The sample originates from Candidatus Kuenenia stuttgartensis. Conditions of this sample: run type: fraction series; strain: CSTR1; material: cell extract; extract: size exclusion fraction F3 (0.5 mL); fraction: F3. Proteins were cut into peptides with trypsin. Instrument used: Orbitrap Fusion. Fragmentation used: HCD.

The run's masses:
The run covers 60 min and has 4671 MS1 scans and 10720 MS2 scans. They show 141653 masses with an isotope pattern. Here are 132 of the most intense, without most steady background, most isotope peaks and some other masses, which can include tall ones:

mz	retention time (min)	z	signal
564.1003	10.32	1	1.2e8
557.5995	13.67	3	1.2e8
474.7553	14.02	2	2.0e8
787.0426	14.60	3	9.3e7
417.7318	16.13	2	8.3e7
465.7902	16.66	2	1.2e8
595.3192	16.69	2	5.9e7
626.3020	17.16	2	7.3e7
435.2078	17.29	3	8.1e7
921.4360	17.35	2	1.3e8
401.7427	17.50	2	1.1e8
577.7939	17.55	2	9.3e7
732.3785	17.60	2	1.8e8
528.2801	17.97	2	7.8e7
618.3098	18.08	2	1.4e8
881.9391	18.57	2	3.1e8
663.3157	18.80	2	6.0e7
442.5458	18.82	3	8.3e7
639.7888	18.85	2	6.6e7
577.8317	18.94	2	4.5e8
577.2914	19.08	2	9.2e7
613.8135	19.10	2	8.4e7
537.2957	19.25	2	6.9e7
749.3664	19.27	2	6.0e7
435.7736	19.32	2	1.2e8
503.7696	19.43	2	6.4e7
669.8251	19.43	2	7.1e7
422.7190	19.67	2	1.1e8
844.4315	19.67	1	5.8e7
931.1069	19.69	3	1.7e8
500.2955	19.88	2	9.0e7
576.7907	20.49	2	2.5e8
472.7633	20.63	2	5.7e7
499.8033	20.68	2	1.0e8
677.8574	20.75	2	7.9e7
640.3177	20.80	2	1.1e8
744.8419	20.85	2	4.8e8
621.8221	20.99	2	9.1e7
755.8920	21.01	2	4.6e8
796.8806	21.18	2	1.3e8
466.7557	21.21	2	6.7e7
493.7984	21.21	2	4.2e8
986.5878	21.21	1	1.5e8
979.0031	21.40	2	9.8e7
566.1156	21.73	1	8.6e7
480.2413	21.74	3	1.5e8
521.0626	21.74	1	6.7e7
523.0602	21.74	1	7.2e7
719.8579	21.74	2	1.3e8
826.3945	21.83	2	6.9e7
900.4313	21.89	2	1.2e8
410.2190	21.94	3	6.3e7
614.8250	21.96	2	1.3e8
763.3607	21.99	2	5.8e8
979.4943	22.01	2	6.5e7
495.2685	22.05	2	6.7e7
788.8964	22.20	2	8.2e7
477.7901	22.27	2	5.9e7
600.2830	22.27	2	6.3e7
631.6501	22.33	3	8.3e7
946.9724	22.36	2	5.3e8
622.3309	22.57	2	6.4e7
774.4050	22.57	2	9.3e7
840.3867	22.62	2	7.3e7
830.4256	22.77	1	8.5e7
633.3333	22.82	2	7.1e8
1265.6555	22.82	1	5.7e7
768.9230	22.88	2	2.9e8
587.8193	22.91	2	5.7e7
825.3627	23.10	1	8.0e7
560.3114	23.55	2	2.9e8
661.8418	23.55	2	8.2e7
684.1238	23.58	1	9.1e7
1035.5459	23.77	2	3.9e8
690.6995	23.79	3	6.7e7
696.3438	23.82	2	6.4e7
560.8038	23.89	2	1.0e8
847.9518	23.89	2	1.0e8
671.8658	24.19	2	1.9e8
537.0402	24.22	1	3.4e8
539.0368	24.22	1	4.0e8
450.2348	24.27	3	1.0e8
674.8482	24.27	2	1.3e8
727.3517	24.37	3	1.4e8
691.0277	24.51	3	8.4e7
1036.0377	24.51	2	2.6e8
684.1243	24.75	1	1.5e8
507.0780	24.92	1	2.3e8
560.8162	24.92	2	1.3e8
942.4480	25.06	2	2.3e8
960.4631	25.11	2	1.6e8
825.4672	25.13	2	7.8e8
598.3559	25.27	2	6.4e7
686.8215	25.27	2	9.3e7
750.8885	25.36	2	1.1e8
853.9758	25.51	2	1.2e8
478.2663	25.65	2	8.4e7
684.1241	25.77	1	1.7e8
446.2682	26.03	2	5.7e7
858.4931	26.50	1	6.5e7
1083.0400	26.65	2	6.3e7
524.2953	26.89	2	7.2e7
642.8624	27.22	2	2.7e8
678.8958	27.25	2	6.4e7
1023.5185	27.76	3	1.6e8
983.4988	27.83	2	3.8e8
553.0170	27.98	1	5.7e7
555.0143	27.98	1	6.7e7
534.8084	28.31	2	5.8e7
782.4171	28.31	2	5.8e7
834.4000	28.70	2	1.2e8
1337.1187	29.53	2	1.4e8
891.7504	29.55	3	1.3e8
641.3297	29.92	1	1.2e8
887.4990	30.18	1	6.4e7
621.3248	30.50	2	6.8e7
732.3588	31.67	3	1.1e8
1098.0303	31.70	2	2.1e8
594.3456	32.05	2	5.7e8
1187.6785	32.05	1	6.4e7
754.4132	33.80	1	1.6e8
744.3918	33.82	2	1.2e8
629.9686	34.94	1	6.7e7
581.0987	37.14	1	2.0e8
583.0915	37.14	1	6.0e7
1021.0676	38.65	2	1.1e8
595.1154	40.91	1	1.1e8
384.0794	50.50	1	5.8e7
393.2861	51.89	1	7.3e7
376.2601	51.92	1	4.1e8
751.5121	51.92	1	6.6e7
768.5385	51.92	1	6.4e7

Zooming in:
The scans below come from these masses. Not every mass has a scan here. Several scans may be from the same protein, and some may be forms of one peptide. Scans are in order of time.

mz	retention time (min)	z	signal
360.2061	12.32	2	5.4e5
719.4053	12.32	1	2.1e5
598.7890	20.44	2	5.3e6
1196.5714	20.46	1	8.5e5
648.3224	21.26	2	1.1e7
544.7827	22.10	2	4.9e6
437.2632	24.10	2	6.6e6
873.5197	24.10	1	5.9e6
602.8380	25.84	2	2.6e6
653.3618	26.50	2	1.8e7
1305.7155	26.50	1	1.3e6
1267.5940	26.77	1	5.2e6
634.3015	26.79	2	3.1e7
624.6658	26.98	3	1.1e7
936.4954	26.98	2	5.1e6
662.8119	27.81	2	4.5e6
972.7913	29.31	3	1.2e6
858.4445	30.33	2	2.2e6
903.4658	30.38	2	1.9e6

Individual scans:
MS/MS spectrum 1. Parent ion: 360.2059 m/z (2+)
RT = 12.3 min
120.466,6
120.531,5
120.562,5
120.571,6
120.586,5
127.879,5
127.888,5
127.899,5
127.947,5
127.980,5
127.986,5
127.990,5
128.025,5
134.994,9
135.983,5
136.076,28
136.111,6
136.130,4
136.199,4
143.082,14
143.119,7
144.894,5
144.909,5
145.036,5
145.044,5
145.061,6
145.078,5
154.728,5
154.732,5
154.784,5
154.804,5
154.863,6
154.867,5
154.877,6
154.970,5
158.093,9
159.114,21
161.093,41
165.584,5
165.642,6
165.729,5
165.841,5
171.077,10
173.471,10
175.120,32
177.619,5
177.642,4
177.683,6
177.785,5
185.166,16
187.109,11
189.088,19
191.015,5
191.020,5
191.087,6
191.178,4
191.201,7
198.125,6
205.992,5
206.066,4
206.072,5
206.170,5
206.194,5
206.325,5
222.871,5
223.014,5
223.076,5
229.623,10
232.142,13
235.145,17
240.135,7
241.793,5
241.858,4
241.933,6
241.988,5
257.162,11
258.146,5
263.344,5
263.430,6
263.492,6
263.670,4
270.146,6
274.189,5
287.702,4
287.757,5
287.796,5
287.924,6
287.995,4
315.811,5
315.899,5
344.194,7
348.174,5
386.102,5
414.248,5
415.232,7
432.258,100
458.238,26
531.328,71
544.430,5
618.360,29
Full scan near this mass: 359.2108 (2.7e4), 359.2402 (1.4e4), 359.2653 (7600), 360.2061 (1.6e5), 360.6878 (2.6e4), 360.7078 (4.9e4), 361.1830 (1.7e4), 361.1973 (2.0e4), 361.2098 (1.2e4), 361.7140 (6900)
Call: TSVASVR
Confidence: 85%
Source protein: Small ribosomal subunit protein uS9 (rpsI, Q1Q7L7, Kuenenia stuttgartiensis)
Peak labels:
158.093,y1-17
161.093,a2
171.077,b2-18
175.120,y1
189.088,b2
240.135,int SVA-18
257.162,y2-17
258.146,int SVA
270.146,b3-18
274.189,y2
344.194,y3-17
414.248,y4-18
415.232,y4-17
432.258,y4
531.328,y5
618.360,y6

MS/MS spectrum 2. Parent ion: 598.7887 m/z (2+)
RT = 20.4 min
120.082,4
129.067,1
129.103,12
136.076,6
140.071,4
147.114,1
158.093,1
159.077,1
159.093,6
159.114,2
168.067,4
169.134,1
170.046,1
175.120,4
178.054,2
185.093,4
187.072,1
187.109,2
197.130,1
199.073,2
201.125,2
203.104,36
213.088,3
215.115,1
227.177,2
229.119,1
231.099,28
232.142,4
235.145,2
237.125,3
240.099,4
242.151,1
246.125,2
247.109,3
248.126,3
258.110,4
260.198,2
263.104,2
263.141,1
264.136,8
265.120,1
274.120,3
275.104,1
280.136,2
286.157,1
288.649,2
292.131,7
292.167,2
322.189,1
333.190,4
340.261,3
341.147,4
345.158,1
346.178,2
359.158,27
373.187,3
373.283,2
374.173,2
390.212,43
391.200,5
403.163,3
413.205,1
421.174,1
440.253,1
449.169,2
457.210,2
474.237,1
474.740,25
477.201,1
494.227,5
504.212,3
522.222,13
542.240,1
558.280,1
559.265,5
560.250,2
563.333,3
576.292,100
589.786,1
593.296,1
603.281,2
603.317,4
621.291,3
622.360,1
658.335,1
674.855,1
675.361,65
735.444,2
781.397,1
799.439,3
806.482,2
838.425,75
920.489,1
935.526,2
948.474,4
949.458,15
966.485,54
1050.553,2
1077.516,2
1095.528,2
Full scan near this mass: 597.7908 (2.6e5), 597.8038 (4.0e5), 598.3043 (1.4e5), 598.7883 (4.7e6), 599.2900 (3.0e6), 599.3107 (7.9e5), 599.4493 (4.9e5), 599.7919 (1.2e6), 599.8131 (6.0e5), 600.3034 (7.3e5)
Call: TEQYVWGTGR
Confidence: 99%
Source protein: Small ribosomal subunit protein uS9 (rpsI, Q1Q7L7, Kuenenia stuttgartiensis)
Peak labels:
136.076,Y immonium
158.093,y1-17
159.077,int GT
159.093,W immonium
175.120,y1
203.104,a2
213.088,b2-18
215.115,y2-17
231.099,b2
232.142,y2
235.145,int YV-28
240.099,int EQ-18
258.110,int EQ
263.141,int YV
264.136,int QY-28
280.136,y5-17^2
286.157,int VW
288.649,y5^2
292.131,int QY
333.190,y3
341.147,b3-18
345.158,int WGT
359.158,b3
373.187,y4-17
390.212,y4
391.200,int QYV
403.163,int EQY-18
421.174,int EQY
474.740,y8-18^2
494.227,a4
504.212,b4-18
522.222,b4
558.280,y5-18
559.265,y5-17
576.292,y5
589.786,p-18^2
593.296,a5
603.281,b5-18
621.291,b5
658.335,y6-17
675.361,y6
838.425,y7
948.474,y8-18
949.458,y8-17
966.485,y8
1077.516,y9-18
1095.528,y9

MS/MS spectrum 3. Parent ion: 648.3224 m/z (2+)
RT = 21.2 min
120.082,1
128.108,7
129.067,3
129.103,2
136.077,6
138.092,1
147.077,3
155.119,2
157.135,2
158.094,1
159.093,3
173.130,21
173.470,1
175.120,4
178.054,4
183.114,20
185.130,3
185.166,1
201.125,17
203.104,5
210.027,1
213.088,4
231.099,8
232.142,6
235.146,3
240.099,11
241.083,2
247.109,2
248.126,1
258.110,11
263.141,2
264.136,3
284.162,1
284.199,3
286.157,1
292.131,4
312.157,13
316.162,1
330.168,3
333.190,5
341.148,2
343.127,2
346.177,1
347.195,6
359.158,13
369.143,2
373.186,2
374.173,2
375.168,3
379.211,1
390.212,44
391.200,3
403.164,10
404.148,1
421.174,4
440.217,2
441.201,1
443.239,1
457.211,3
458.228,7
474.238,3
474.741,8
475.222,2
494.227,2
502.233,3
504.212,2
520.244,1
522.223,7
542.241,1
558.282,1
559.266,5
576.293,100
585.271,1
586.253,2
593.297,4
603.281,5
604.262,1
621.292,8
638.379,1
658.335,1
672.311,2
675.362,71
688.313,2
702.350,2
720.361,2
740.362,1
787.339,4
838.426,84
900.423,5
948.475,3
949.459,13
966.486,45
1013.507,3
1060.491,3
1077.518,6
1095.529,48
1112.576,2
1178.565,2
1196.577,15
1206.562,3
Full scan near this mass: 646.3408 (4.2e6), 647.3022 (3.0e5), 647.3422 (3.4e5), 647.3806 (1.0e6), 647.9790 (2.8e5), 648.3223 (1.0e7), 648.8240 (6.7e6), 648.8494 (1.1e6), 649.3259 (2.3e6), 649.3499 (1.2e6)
Relative to scan 2, this peptide measures about 99.07 Da heavier. Shared peaks include scan 2's y2, y3, y4, y5, y6, y7, y8 and y9. Shifted by that mass: scan 2's b2 to 330.168 (b3 here), b3 to 458.228 (b4 here), b4 to 621.292 (b5 here), b5 to 720.361 (b6 here).
Call: VTEQYVWGTGR
Confidence: 99%
Source protein: Small ribosomal subunit protein uS9 (rpsI, Q1Q7L7, Kuenenia stuttgartiensis)
Peak labels:
136.077,Y immonium
158.094,y1-17
159.093,W immonium
173.130,a2
175.120,y1
183.114,b2-18
201.125,b2
203.104,int TE-28
213.088,int TE-18
231.099,int TE
232.142,y2
235.146,int YV-28
240.099,int EQ-18
258.110,int EQ
263.141,int YV
264.136,int QY-28
286.157,int VW
292.131,int QY
312.157,b3-18
316.162,y3-17
330.168,b3
333.190,y3
341.148,int TEQ-18
359.158,int TEQ
373.186,y4-17
390.212,y4
391.200,int QYV
403.164,int EQY-18
421.174,int EQY
440.217,b4-18
441.201,b4-17
458.228,b4
474.741,y8-18^2
520.244,int EQYV
522.223,int TEQY
558.282,y5-18
559.266,y5-17
576.293,y5
593.297,a5
603.281,b5-18
604.262,b5-17
621.292,b5
658.335,y6-17
675.362,y6
702.350,b6-18
720.361,b6
838.426,y7
948.475,y8-18
949.459,y8-17
966.486,y8
1077.518,y9-18
1095.529,y9
1178.565,y10-18
1196.577,y10

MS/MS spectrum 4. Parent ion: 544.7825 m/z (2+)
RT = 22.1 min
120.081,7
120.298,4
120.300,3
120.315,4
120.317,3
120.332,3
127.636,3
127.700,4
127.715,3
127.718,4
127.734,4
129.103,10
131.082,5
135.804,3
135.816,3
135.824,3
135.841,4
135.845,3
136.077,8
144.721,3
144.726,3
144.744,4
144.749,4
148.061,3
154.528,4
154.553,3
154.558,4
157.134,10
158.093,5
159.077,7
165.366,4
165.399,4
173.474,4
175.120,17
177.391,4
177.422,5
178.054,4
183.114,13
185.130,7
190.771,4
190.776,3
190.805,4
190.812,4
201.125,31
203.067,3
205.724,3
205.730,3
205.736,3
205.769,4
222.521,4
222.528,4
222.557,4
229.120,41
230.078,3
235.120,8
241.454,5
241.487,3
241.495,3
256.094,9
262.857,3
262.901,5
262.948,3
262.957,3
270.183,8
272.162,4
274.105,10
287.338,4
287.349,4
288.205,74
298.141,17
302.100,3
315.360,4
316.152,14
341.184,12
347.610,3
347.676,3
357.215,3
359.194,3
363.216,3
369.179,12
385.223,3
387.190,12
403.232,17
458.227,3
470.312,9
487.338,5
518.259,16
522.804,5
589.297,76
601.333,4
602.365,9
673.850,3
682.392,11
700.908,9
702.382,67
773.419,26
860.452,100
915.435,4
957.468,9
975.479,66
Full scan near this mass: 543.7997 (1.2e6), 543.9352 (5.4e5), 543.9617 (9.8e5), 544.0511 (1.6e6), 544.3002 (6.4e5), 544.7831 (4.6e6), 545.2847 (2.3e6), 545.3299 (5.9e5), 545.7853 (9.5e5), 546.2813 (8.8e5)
Call: IDSALADDLR
Confidence: 99%
Source protein: Small ribosomal subunit protein uS9 (rpsI, Q1Q7L7, Kuenenia stuttgartiensis)
Peak labels:
131.082,int SA-28
157.134,int AL-28
158.093,y1-17
159.077,int SA
175.120,y1
185.130,int AL
201.125,a2
203.067,int DS
229.120,b2
256.094,int DSA-18
272.162,int SAL
274.105,int DSA
288.205,y2
298.141,b3-18
302.100,int ADD
316.152,b3
359.194,a4
369.179,b4-18
385.223,y3-18
387.190,b4
403.232,y3
518.259,y4
589.297,y5
702.382,y6
773.419,y7
860.452,y8
957.468,y9-18
975.479,y9

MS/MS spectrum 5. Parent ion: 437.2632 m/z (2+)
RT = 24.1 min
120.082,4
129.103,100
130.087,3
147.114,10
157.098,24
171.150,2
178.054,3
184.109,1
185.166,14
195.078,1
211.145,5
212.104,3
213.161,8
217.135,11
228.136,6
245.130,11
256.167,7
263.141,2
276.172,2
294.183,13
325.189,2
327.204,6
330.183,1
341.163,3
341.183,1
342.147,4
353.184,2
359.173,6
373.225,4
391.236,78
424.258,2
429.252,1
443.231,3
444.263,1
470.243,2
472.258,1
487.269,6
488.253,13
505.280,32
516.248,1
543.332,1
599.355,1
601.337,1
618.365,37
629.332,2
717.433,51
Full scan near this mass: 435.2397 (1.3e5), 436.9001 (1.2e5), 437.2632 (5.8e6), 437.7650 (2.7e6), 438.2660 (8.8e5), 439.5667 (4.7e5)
Call: GVVLNPFK
Confidence: 99%
Source protein: Small ribosomal subunit protein uS9 (rpsI, Q1Q7L7, Kuenenia stuttgartiensis)
Peak labels:
120.082,F immonium
129.103,a2
130.087,y1-17
147.114,y1
157.098,b2
184.109,int NP-28
185.166,int VL-28
212.104,int NP
213.161,int VL
217.135,int PF-28
228.136,int LN
245.130,int PF
256.167,b3
276.172,y2-18
294.183,y2
325.189,int LNP
327.204,int VLN
359.173,int NPF
373.225,y3-18
391.236,y3
424.258,int VLNP
472.258,int LNPF
487.269,y4-18
488.253,y4-17
505.280,y4
601.337,y5-17
618.365,y5
717.433,y6

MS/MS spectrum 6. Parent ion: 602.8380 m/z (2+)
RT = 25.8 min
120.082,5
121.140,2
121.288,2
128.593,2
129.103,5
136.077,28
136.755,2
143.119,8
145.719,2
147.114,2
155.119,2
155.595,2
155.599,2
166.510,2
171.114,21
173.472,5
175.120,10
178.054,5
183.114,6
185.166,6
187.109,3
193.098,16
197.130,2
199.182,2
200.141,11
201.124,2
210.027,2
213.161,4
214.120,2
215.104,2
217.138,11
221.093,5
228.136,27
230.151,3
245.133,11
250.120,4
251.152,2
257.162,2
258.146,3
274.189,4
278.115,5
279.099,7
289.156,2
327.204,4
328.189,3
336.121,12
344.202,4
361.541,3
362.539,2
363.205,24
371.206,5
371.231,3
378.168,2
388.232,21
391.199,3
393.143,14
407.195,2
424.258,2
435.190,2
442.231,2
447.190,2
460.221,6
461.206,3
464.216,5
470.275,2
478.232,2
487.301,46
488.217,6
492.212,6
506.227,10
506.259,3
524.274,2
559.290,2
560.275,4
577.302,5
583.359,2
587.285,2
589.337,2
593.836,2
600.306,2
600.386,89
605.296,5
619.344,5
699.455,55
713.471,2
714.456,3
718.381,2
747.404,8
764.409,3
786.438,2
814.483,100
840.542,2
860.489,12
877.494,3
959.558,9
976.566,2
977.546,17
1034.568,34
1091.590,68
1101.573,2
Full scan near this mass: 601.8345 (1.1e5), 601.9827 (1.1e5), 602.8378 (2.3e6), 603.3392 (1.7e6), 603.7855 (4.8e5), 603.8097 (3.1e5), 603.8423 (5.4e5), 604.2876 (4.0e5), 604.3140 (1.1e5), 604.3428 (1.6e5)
Call: LGGYDVLVNVR
Confidence: 99%
Source protein: Small ribosomal subunit protein uS9 (rpsI, Q1Q7L7, Kuenenia stuttgartiensis)
Peak labels:
136.077,Y immonium
143.119,a2
171.114,b2
175.120,y1
185.166,int VL-28
187.109,int DV-28
193.098,int GY-28
200.141,a3
213.161,int VL
214.120,int VN
215.104,int DV
221.093,int GY
228.136,b3
257.162,y2-17
274.189,y2
278.115,int GGY
279.099,int YD
327.204,int LVN
328.189,int DVL
336.121,int GYD
363.205,a4
371.206,y3-17
378.168,int YDV
388.232,y3
391.199,b4
393.143,int GGYD
435.190,int GYDV
470.275,y4-17
478.232,a5
487.301,y4
488.217,b5-18
506.227,b5
577.302,a6
583.359,y5-17
587.285,b6-18
593.836,p-18^2
600.386,y5
605.296,b6
699.455,y6
718.381,b7
814.483,y7
977.546,y8
1034.568,y9
1091.590,y10

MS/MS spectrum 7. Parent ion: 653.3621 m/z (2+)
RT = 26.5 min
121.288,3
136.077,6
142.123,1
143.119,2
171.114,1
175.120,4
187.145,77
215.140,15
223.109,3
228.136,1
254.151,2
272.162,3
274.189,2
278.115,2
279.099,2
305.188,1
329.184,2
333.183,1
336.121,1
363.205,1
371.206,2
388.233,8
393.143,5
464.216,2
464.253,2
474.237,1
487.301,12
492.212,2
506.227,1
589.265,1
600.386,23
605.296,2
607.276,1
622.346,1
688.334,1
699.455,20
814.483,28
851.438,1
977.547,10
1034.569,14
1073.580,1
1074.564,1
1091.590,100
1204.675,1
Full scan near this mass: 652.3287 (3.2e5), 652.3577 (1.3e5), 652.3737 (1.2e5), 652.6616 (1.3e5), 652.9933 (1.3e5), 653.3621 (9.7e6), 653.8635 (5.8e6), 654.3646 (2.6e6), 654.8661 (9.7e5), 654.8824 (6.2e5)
Compared with scan 6, the neutral mass is about 101.05 Da heavier. Shared peaks include scan 6's y3, y4, y5, y6, y7, y8, y9 and y10. Moved by the same mass: scan 6's b2 to 272.162 (b3 here), b3 to 329.184 (b4 here), b5 to 607.276 (b6 here).
Call: TLGGYDVLVNVR
Confidence: 99%
Source protein: Small ribosomal subunit protein uS9 (rpsI, Q1Q7L7, Kuenenia stuttgartiensis)
Peak labels:
136.077,Y immonium
143.119,int LG-28
171.114,int LG
175.120,y1
187.145,a2
215.140,b2
228.136,int LGG
254.151,b3-18
272.162,b3
274.189,y2
278.115,int GGY
279.099,int YD
329.184,b4
336.121,int GYD
371.206,y3-17
388.233,y3
393.143,int GGYD
474.237,b5-18
487.301,y4
589.265,b6-18
600.386,y5
607.276,b6
688.334,b7-18
699.455,y6
814.483,y7
977.547,y8
1034.569,y9
1073.580,y10-18
1074.564,y10-17
1091.590,y10
1204.675,y11

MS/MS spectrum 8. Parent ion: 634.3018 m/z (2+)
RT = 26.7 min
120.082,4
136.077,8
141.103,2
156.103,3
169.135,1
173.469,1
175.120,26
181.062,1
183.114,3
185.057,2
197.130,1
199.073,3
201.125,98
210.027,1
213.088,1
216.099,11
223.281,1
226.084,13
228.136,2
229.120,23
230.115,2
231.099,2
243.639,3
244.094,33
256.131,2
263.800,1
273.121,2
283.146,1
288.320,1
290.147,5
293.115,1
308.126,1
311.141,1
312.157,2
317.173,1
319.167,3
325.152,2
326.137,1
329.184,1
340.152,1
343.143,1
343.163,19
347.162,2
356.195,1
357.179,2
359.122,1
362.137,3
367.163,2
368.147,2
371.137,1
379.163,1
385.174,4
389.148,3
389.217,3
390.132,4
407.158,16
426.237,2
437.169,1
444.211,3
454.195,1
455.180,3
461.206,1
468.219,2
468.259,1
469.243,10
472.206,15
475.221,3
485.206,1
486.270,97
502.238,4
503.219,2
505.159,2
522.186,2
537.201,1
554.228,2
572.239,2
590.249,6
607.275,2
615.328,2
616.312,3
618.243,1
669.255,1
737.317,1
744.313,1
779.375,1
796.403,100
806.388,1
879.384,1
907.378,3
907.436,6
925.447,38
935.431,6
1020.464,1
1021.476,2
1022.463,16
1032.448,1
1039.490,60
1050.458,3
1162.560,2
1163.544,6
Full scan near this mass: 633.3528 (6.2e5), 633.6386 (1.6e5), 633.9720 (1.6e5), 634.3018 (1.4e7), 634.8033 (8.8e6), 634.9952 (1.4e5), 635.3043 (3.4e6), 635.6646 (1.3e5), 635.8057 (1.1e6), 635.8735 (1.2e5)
Call: DINEYFPVDR
Confidence: 99%
Source protein: Small ribosomal subunit protein uS9 (rpsI, Q1Q7L7, Kuenenia stuttgartiensis)
Peak labels:
120.082,F immonium
136.077,Y immonium
169.135,int PV-28
175.120,y1
197.130,int PV
201.125,a2
216.099,int NE-28
226.084,int NE-18
228.136,int IN
229.120,b2
244.094,int NE
273.121,y2-17
283.146,int YF-28
290.147,y2
293.115,int EY
311.141,int YF
312.157,int PVD
317.173,y5^2
325.152,b3-18
326.137,b3-17
343.163,b3
357.179,int INE
389.148,int NEY-18
389.217,y3
407.158,int NEY
444.211,a4
454.195,b4-18
455.180,b4-17
468.259,y4-18
469.243,y4-17
472.206,b4
486.270,y4
554.228,int NEYF
615.328,y5-18
616.312,y5-17
618.243,b5-17
779.375,y6-17
796.403,y6
907.436,y7-18
925.447,y7
1021.476,y8-18
1022.463,y8-17
1039.490,y8

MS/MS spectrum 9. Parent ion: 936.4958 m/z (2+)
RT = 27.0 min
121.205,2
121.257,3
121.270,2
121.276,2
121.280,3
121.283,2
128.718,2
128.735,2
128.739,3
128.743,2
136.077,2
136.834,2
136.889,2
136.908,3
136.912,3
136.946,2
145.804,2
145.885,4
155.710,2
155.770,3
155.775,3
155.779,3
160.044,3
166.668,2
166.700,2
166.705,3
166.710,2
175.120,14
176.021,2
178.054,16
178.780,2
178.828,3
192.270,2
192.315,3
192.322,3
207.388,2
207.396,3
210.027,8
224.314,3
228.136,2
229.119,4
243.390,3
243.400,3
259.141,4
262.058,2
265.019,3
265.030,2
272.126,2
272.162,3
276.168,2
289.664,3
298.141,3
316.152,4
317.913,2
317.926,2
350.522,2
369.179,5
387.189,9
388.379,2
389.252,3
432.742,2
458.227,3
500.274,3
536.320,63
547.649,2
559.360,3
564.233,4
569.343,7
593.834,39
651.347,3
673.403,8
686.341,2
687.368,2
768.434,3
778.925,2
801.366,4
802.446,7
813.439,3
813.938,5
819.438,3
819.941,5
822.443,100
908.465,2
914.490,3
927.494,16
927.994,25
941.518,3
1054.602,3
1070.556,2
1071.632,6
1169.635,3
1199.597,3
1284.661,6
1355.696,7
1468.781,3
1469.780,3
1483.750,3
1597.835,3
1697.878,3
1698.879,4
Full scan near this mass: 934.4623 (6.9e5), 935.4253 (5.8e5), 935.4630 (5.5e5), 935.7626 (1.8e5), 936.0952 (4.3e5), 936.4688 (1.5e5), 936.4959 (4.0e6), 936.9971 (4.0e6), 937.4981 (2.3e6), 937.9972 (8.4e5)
Against scan 4, the neutral mass is about 783.43 Da heavier. Recurring here: that scan's b2, b3, b4 and y1. Shifted by that mass: that scan's y2 to 1071.632 (y9 here).
Call: IDSALADDLRENGLLTR
Confidence: 99%
Source protein: Small ribosomal subunit protein uS9 (rpsI, Q1Q7L7, Kuenenia stuttgartiensis)
Peak labels:
175.120,y1
229.119,b2
259.141,y2-17
272.162,int SAL
276.168,y2
298.141,b3-18
316.152,b3
369.179,b4-18
387.189,b4
389.252,y3
500.274,b5
536.320,y9^2
559.360,y5
593.834,y10^2
651.347,y11^2
673.403,y6
686.341,b7
778.925,y14^2
801.366,b8
802.446,y7
813.439,y15-18^2
813.938,y15-18^2 13C
822.443,y15^2
927.494,p-18^2
927.994,p-17^2
941.518,y8-17
1054.602,y9-17
1070.556,b10
1071.632,y9
1169.635,y10-17
1199.597,b11
1284.661,y11-17
1355.696,y12-17
1468.781,y13-17
1469.780,y13-17 13C
1483.750,b14
1697.878,b16
1698.879,b16 13C

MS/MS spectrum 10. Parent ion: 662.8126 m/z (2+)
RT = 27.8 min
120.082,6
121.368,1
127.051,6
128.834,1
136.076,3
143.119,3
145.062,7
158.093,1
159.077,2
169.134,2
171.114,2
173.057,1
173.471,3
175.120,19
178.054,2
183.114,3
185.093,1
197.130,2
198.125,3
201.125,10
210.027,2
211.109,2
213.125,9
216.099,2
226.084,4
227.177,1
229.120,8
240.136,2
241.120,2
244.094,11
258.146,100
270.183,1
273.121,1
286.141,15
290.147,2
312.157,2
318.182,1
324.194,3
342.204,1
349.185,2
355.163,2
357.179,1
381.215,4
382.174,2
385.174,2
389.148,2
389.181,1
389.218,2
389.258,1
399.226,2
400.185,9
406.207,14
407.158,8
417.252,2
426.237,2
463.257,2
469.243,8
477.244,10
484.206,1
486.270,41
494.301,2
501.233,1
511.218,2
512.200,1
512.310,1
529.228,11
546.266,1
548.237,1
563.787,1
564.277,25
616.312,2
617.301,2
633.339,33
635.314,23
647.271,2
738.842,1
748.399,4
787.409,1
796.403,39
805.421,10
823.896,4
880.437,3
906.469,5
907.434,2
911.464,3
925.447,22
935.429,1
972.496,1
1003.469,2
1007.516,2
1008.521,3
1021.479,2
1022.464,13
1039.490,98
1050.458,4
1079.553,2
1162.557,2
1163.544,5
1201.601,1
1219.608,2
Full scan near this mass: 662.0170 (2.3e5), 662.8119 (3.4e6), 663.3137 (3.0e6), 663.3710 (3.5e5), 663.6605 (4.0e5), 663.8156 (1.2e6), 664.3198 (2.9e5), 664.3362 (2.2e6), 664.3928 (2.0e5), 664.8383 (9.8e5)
Relative to scan 8, the neutral mass is about 57.02 Da heavier. The peaks in common include that scan's y1, y2, y3, y4, y6, y7 and y8. Shifted by that mass: that scan's b2 to 286.141, b3 to 400.185, b4 to 529.228.
Call: (+57.02)-DINEYFPVDR
Confidence: 75%
Other candidates: D(+57.02)INEYFPVDR (10%)
The peaks do not settle the modification site.
Source protein: Small ribosomal subunit protein uS9 (rpsI, Q1Q7L7, Kuenenia stuttgartiensis)
Peak labels for the leading candidate:
120.082,F immonium
136.076,Y immonium
145.062,a1
158.093,y1-17
169.134,int PV-28
173.057,b1
175.120,y1
197.130,int PV
216.099,int NE-28
226.084,int NE-18
244.094,int NE
258.146,a2
273.121,y2-17
286.141,b2
290.147,y2
312.157,int PVD
357.179,int INE
382.174,b3-18
389.148,int NEY-18
389.218,y3
400.185,b3
407.158,int NEY
469.243,y4-17
486.270,y4
501.233,a4
511.218,b4-18
512.200,b4-17
529.228,b4
616.312,y5-17
633.339,y5
796.403,y6
907.434,y7-18
925.447,y7
1021.479,y8-18
1022.464,y8-17
1039.490,y8

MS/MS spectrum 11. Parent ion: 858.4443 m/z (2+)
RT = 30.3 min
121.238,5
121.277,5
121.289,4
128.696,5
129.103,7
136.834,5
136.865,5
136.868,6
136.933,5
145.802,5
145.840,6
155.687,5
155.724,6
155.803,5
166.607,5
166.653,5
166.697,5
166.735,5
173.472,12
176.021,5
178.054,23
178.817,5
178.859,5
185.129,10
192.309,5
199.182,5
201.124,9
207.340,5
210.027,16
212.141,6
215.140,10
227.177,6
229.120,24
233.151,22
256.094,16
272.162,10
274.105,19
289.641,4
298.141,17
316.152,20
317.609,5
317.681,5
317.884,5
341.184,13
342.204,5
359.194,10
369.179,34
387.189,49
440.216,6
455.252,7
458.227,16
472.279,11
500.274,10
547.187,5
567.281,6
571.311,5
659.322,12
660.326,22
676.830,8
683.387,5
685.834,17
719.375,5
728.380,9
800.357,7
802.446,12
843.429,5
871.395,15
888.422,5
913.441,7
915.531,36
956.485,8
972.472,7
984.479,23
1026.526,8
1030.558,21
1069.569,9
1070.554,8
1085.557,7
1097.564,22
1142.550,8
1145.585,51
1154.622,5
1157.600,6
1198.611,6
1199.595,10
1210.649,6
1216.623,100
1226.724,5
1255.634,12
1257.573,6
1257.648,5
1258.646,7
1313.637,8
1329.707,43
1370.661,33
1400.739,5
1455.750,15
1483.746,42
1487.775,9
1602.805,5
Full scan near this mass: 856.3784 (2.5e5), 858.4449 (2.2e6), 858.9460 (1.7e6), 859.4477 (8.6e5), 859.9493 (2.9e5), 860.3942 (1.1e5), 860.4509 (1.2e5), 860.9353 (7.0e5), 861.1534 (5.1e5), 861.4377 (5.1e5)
Relative to scan 9, this peptide measures about 156.10 Da lighter. Shared peaks include scan 9's b2, b3, b4, b5, b10, b11 and b14. Shifted by that mass: that scan's y3 to 233.151 (y2 here), y9 to 915.531 (y8 here).
Call: IDSALADDLRENGLLT
Confidence: 99%
Source protein: Small ribosomal subunit protein uS9 (rpsI, Q1Q7L7, Kuenenia stuttgartiensis)
Peak labels:
185.129,int AL
199.182,int LL-28
201.124,a2
215.140,y2-18
227.177,int LL
229.120,b2
233.151,y2
256.094,int DSA-18
272.162,int SAL
274.105,int DSA
298.141,b3-18
316.152,b3
359.194,a4
369.179,b4-18
387.189,b4
472.279,a5
500.274,b5
571.311,b6
676.830,b13-18^2
685.834,b13^2
802.446,y7
915.531,y8
1030.558,y9
1070.554,b10
1145.585,y10
1198.611,y11-18
1199.595,b11
1216.623,y11
1313.637,b12
1329.707,y12
1370.661,b13
1400.739,y13
1455.750,a14
1483.746,b14
1487.775,y14
1602.805,y15

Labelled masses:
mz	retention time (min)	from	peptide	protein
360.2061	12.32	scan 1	TSVASVR	rpsI
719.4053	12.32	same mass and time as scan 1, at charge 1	TSVASVR	rpsI
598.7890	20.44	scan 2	TEQYVWGTGR	rpsI
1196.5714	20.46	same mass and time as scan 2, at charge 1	TEQYVWGTGR	rpsI
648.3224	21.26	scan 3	VTEQYVWGTGR	rpsI
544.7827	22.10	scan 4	IDSALADDLR	rpsI
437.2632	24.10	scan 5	GVVLNPFK	rpsI
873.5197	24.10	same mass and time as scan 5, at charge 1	GVVLNPFK	rpsI
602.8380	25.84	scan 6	LGGYDVLVNVR	rpsI
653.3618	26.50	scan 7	TLGGYDVLVNVR	rpsI
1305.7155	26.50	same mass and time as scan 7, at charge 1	TLGGYDVLVNVR	rpsI
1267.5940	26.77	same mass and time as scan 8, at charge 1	DINEYFPVDR	rpsI
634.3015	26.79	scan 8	DINEYFPVDR	rpsI
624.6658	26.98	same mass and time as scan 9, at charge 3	IDSALADDLRENGLLTR	rpsI
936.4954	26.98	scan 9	IDSALADDLRENGLLTR	rpsI
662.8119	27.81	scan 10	(+57.02)-DINEYFPVDR (site uncertain)	rpsI
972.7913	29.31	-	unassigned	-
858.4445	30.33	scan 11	IDSALADDLRENGLLT	rpsI
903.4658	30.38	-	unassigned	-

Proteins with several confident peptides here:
- Scans 1, 2, 3, 4, 5, 6, 7, 8, 9, 10 and 11: 10 peptides of Small ribosomal subunit protein uS9 (rpsI, Q1Q7L7, Kuenenia stuttgartiensis). These scans cover residues 2-12, 15-21, 35-44, 47-54, 58-69 and 91-107 of its 131 residues.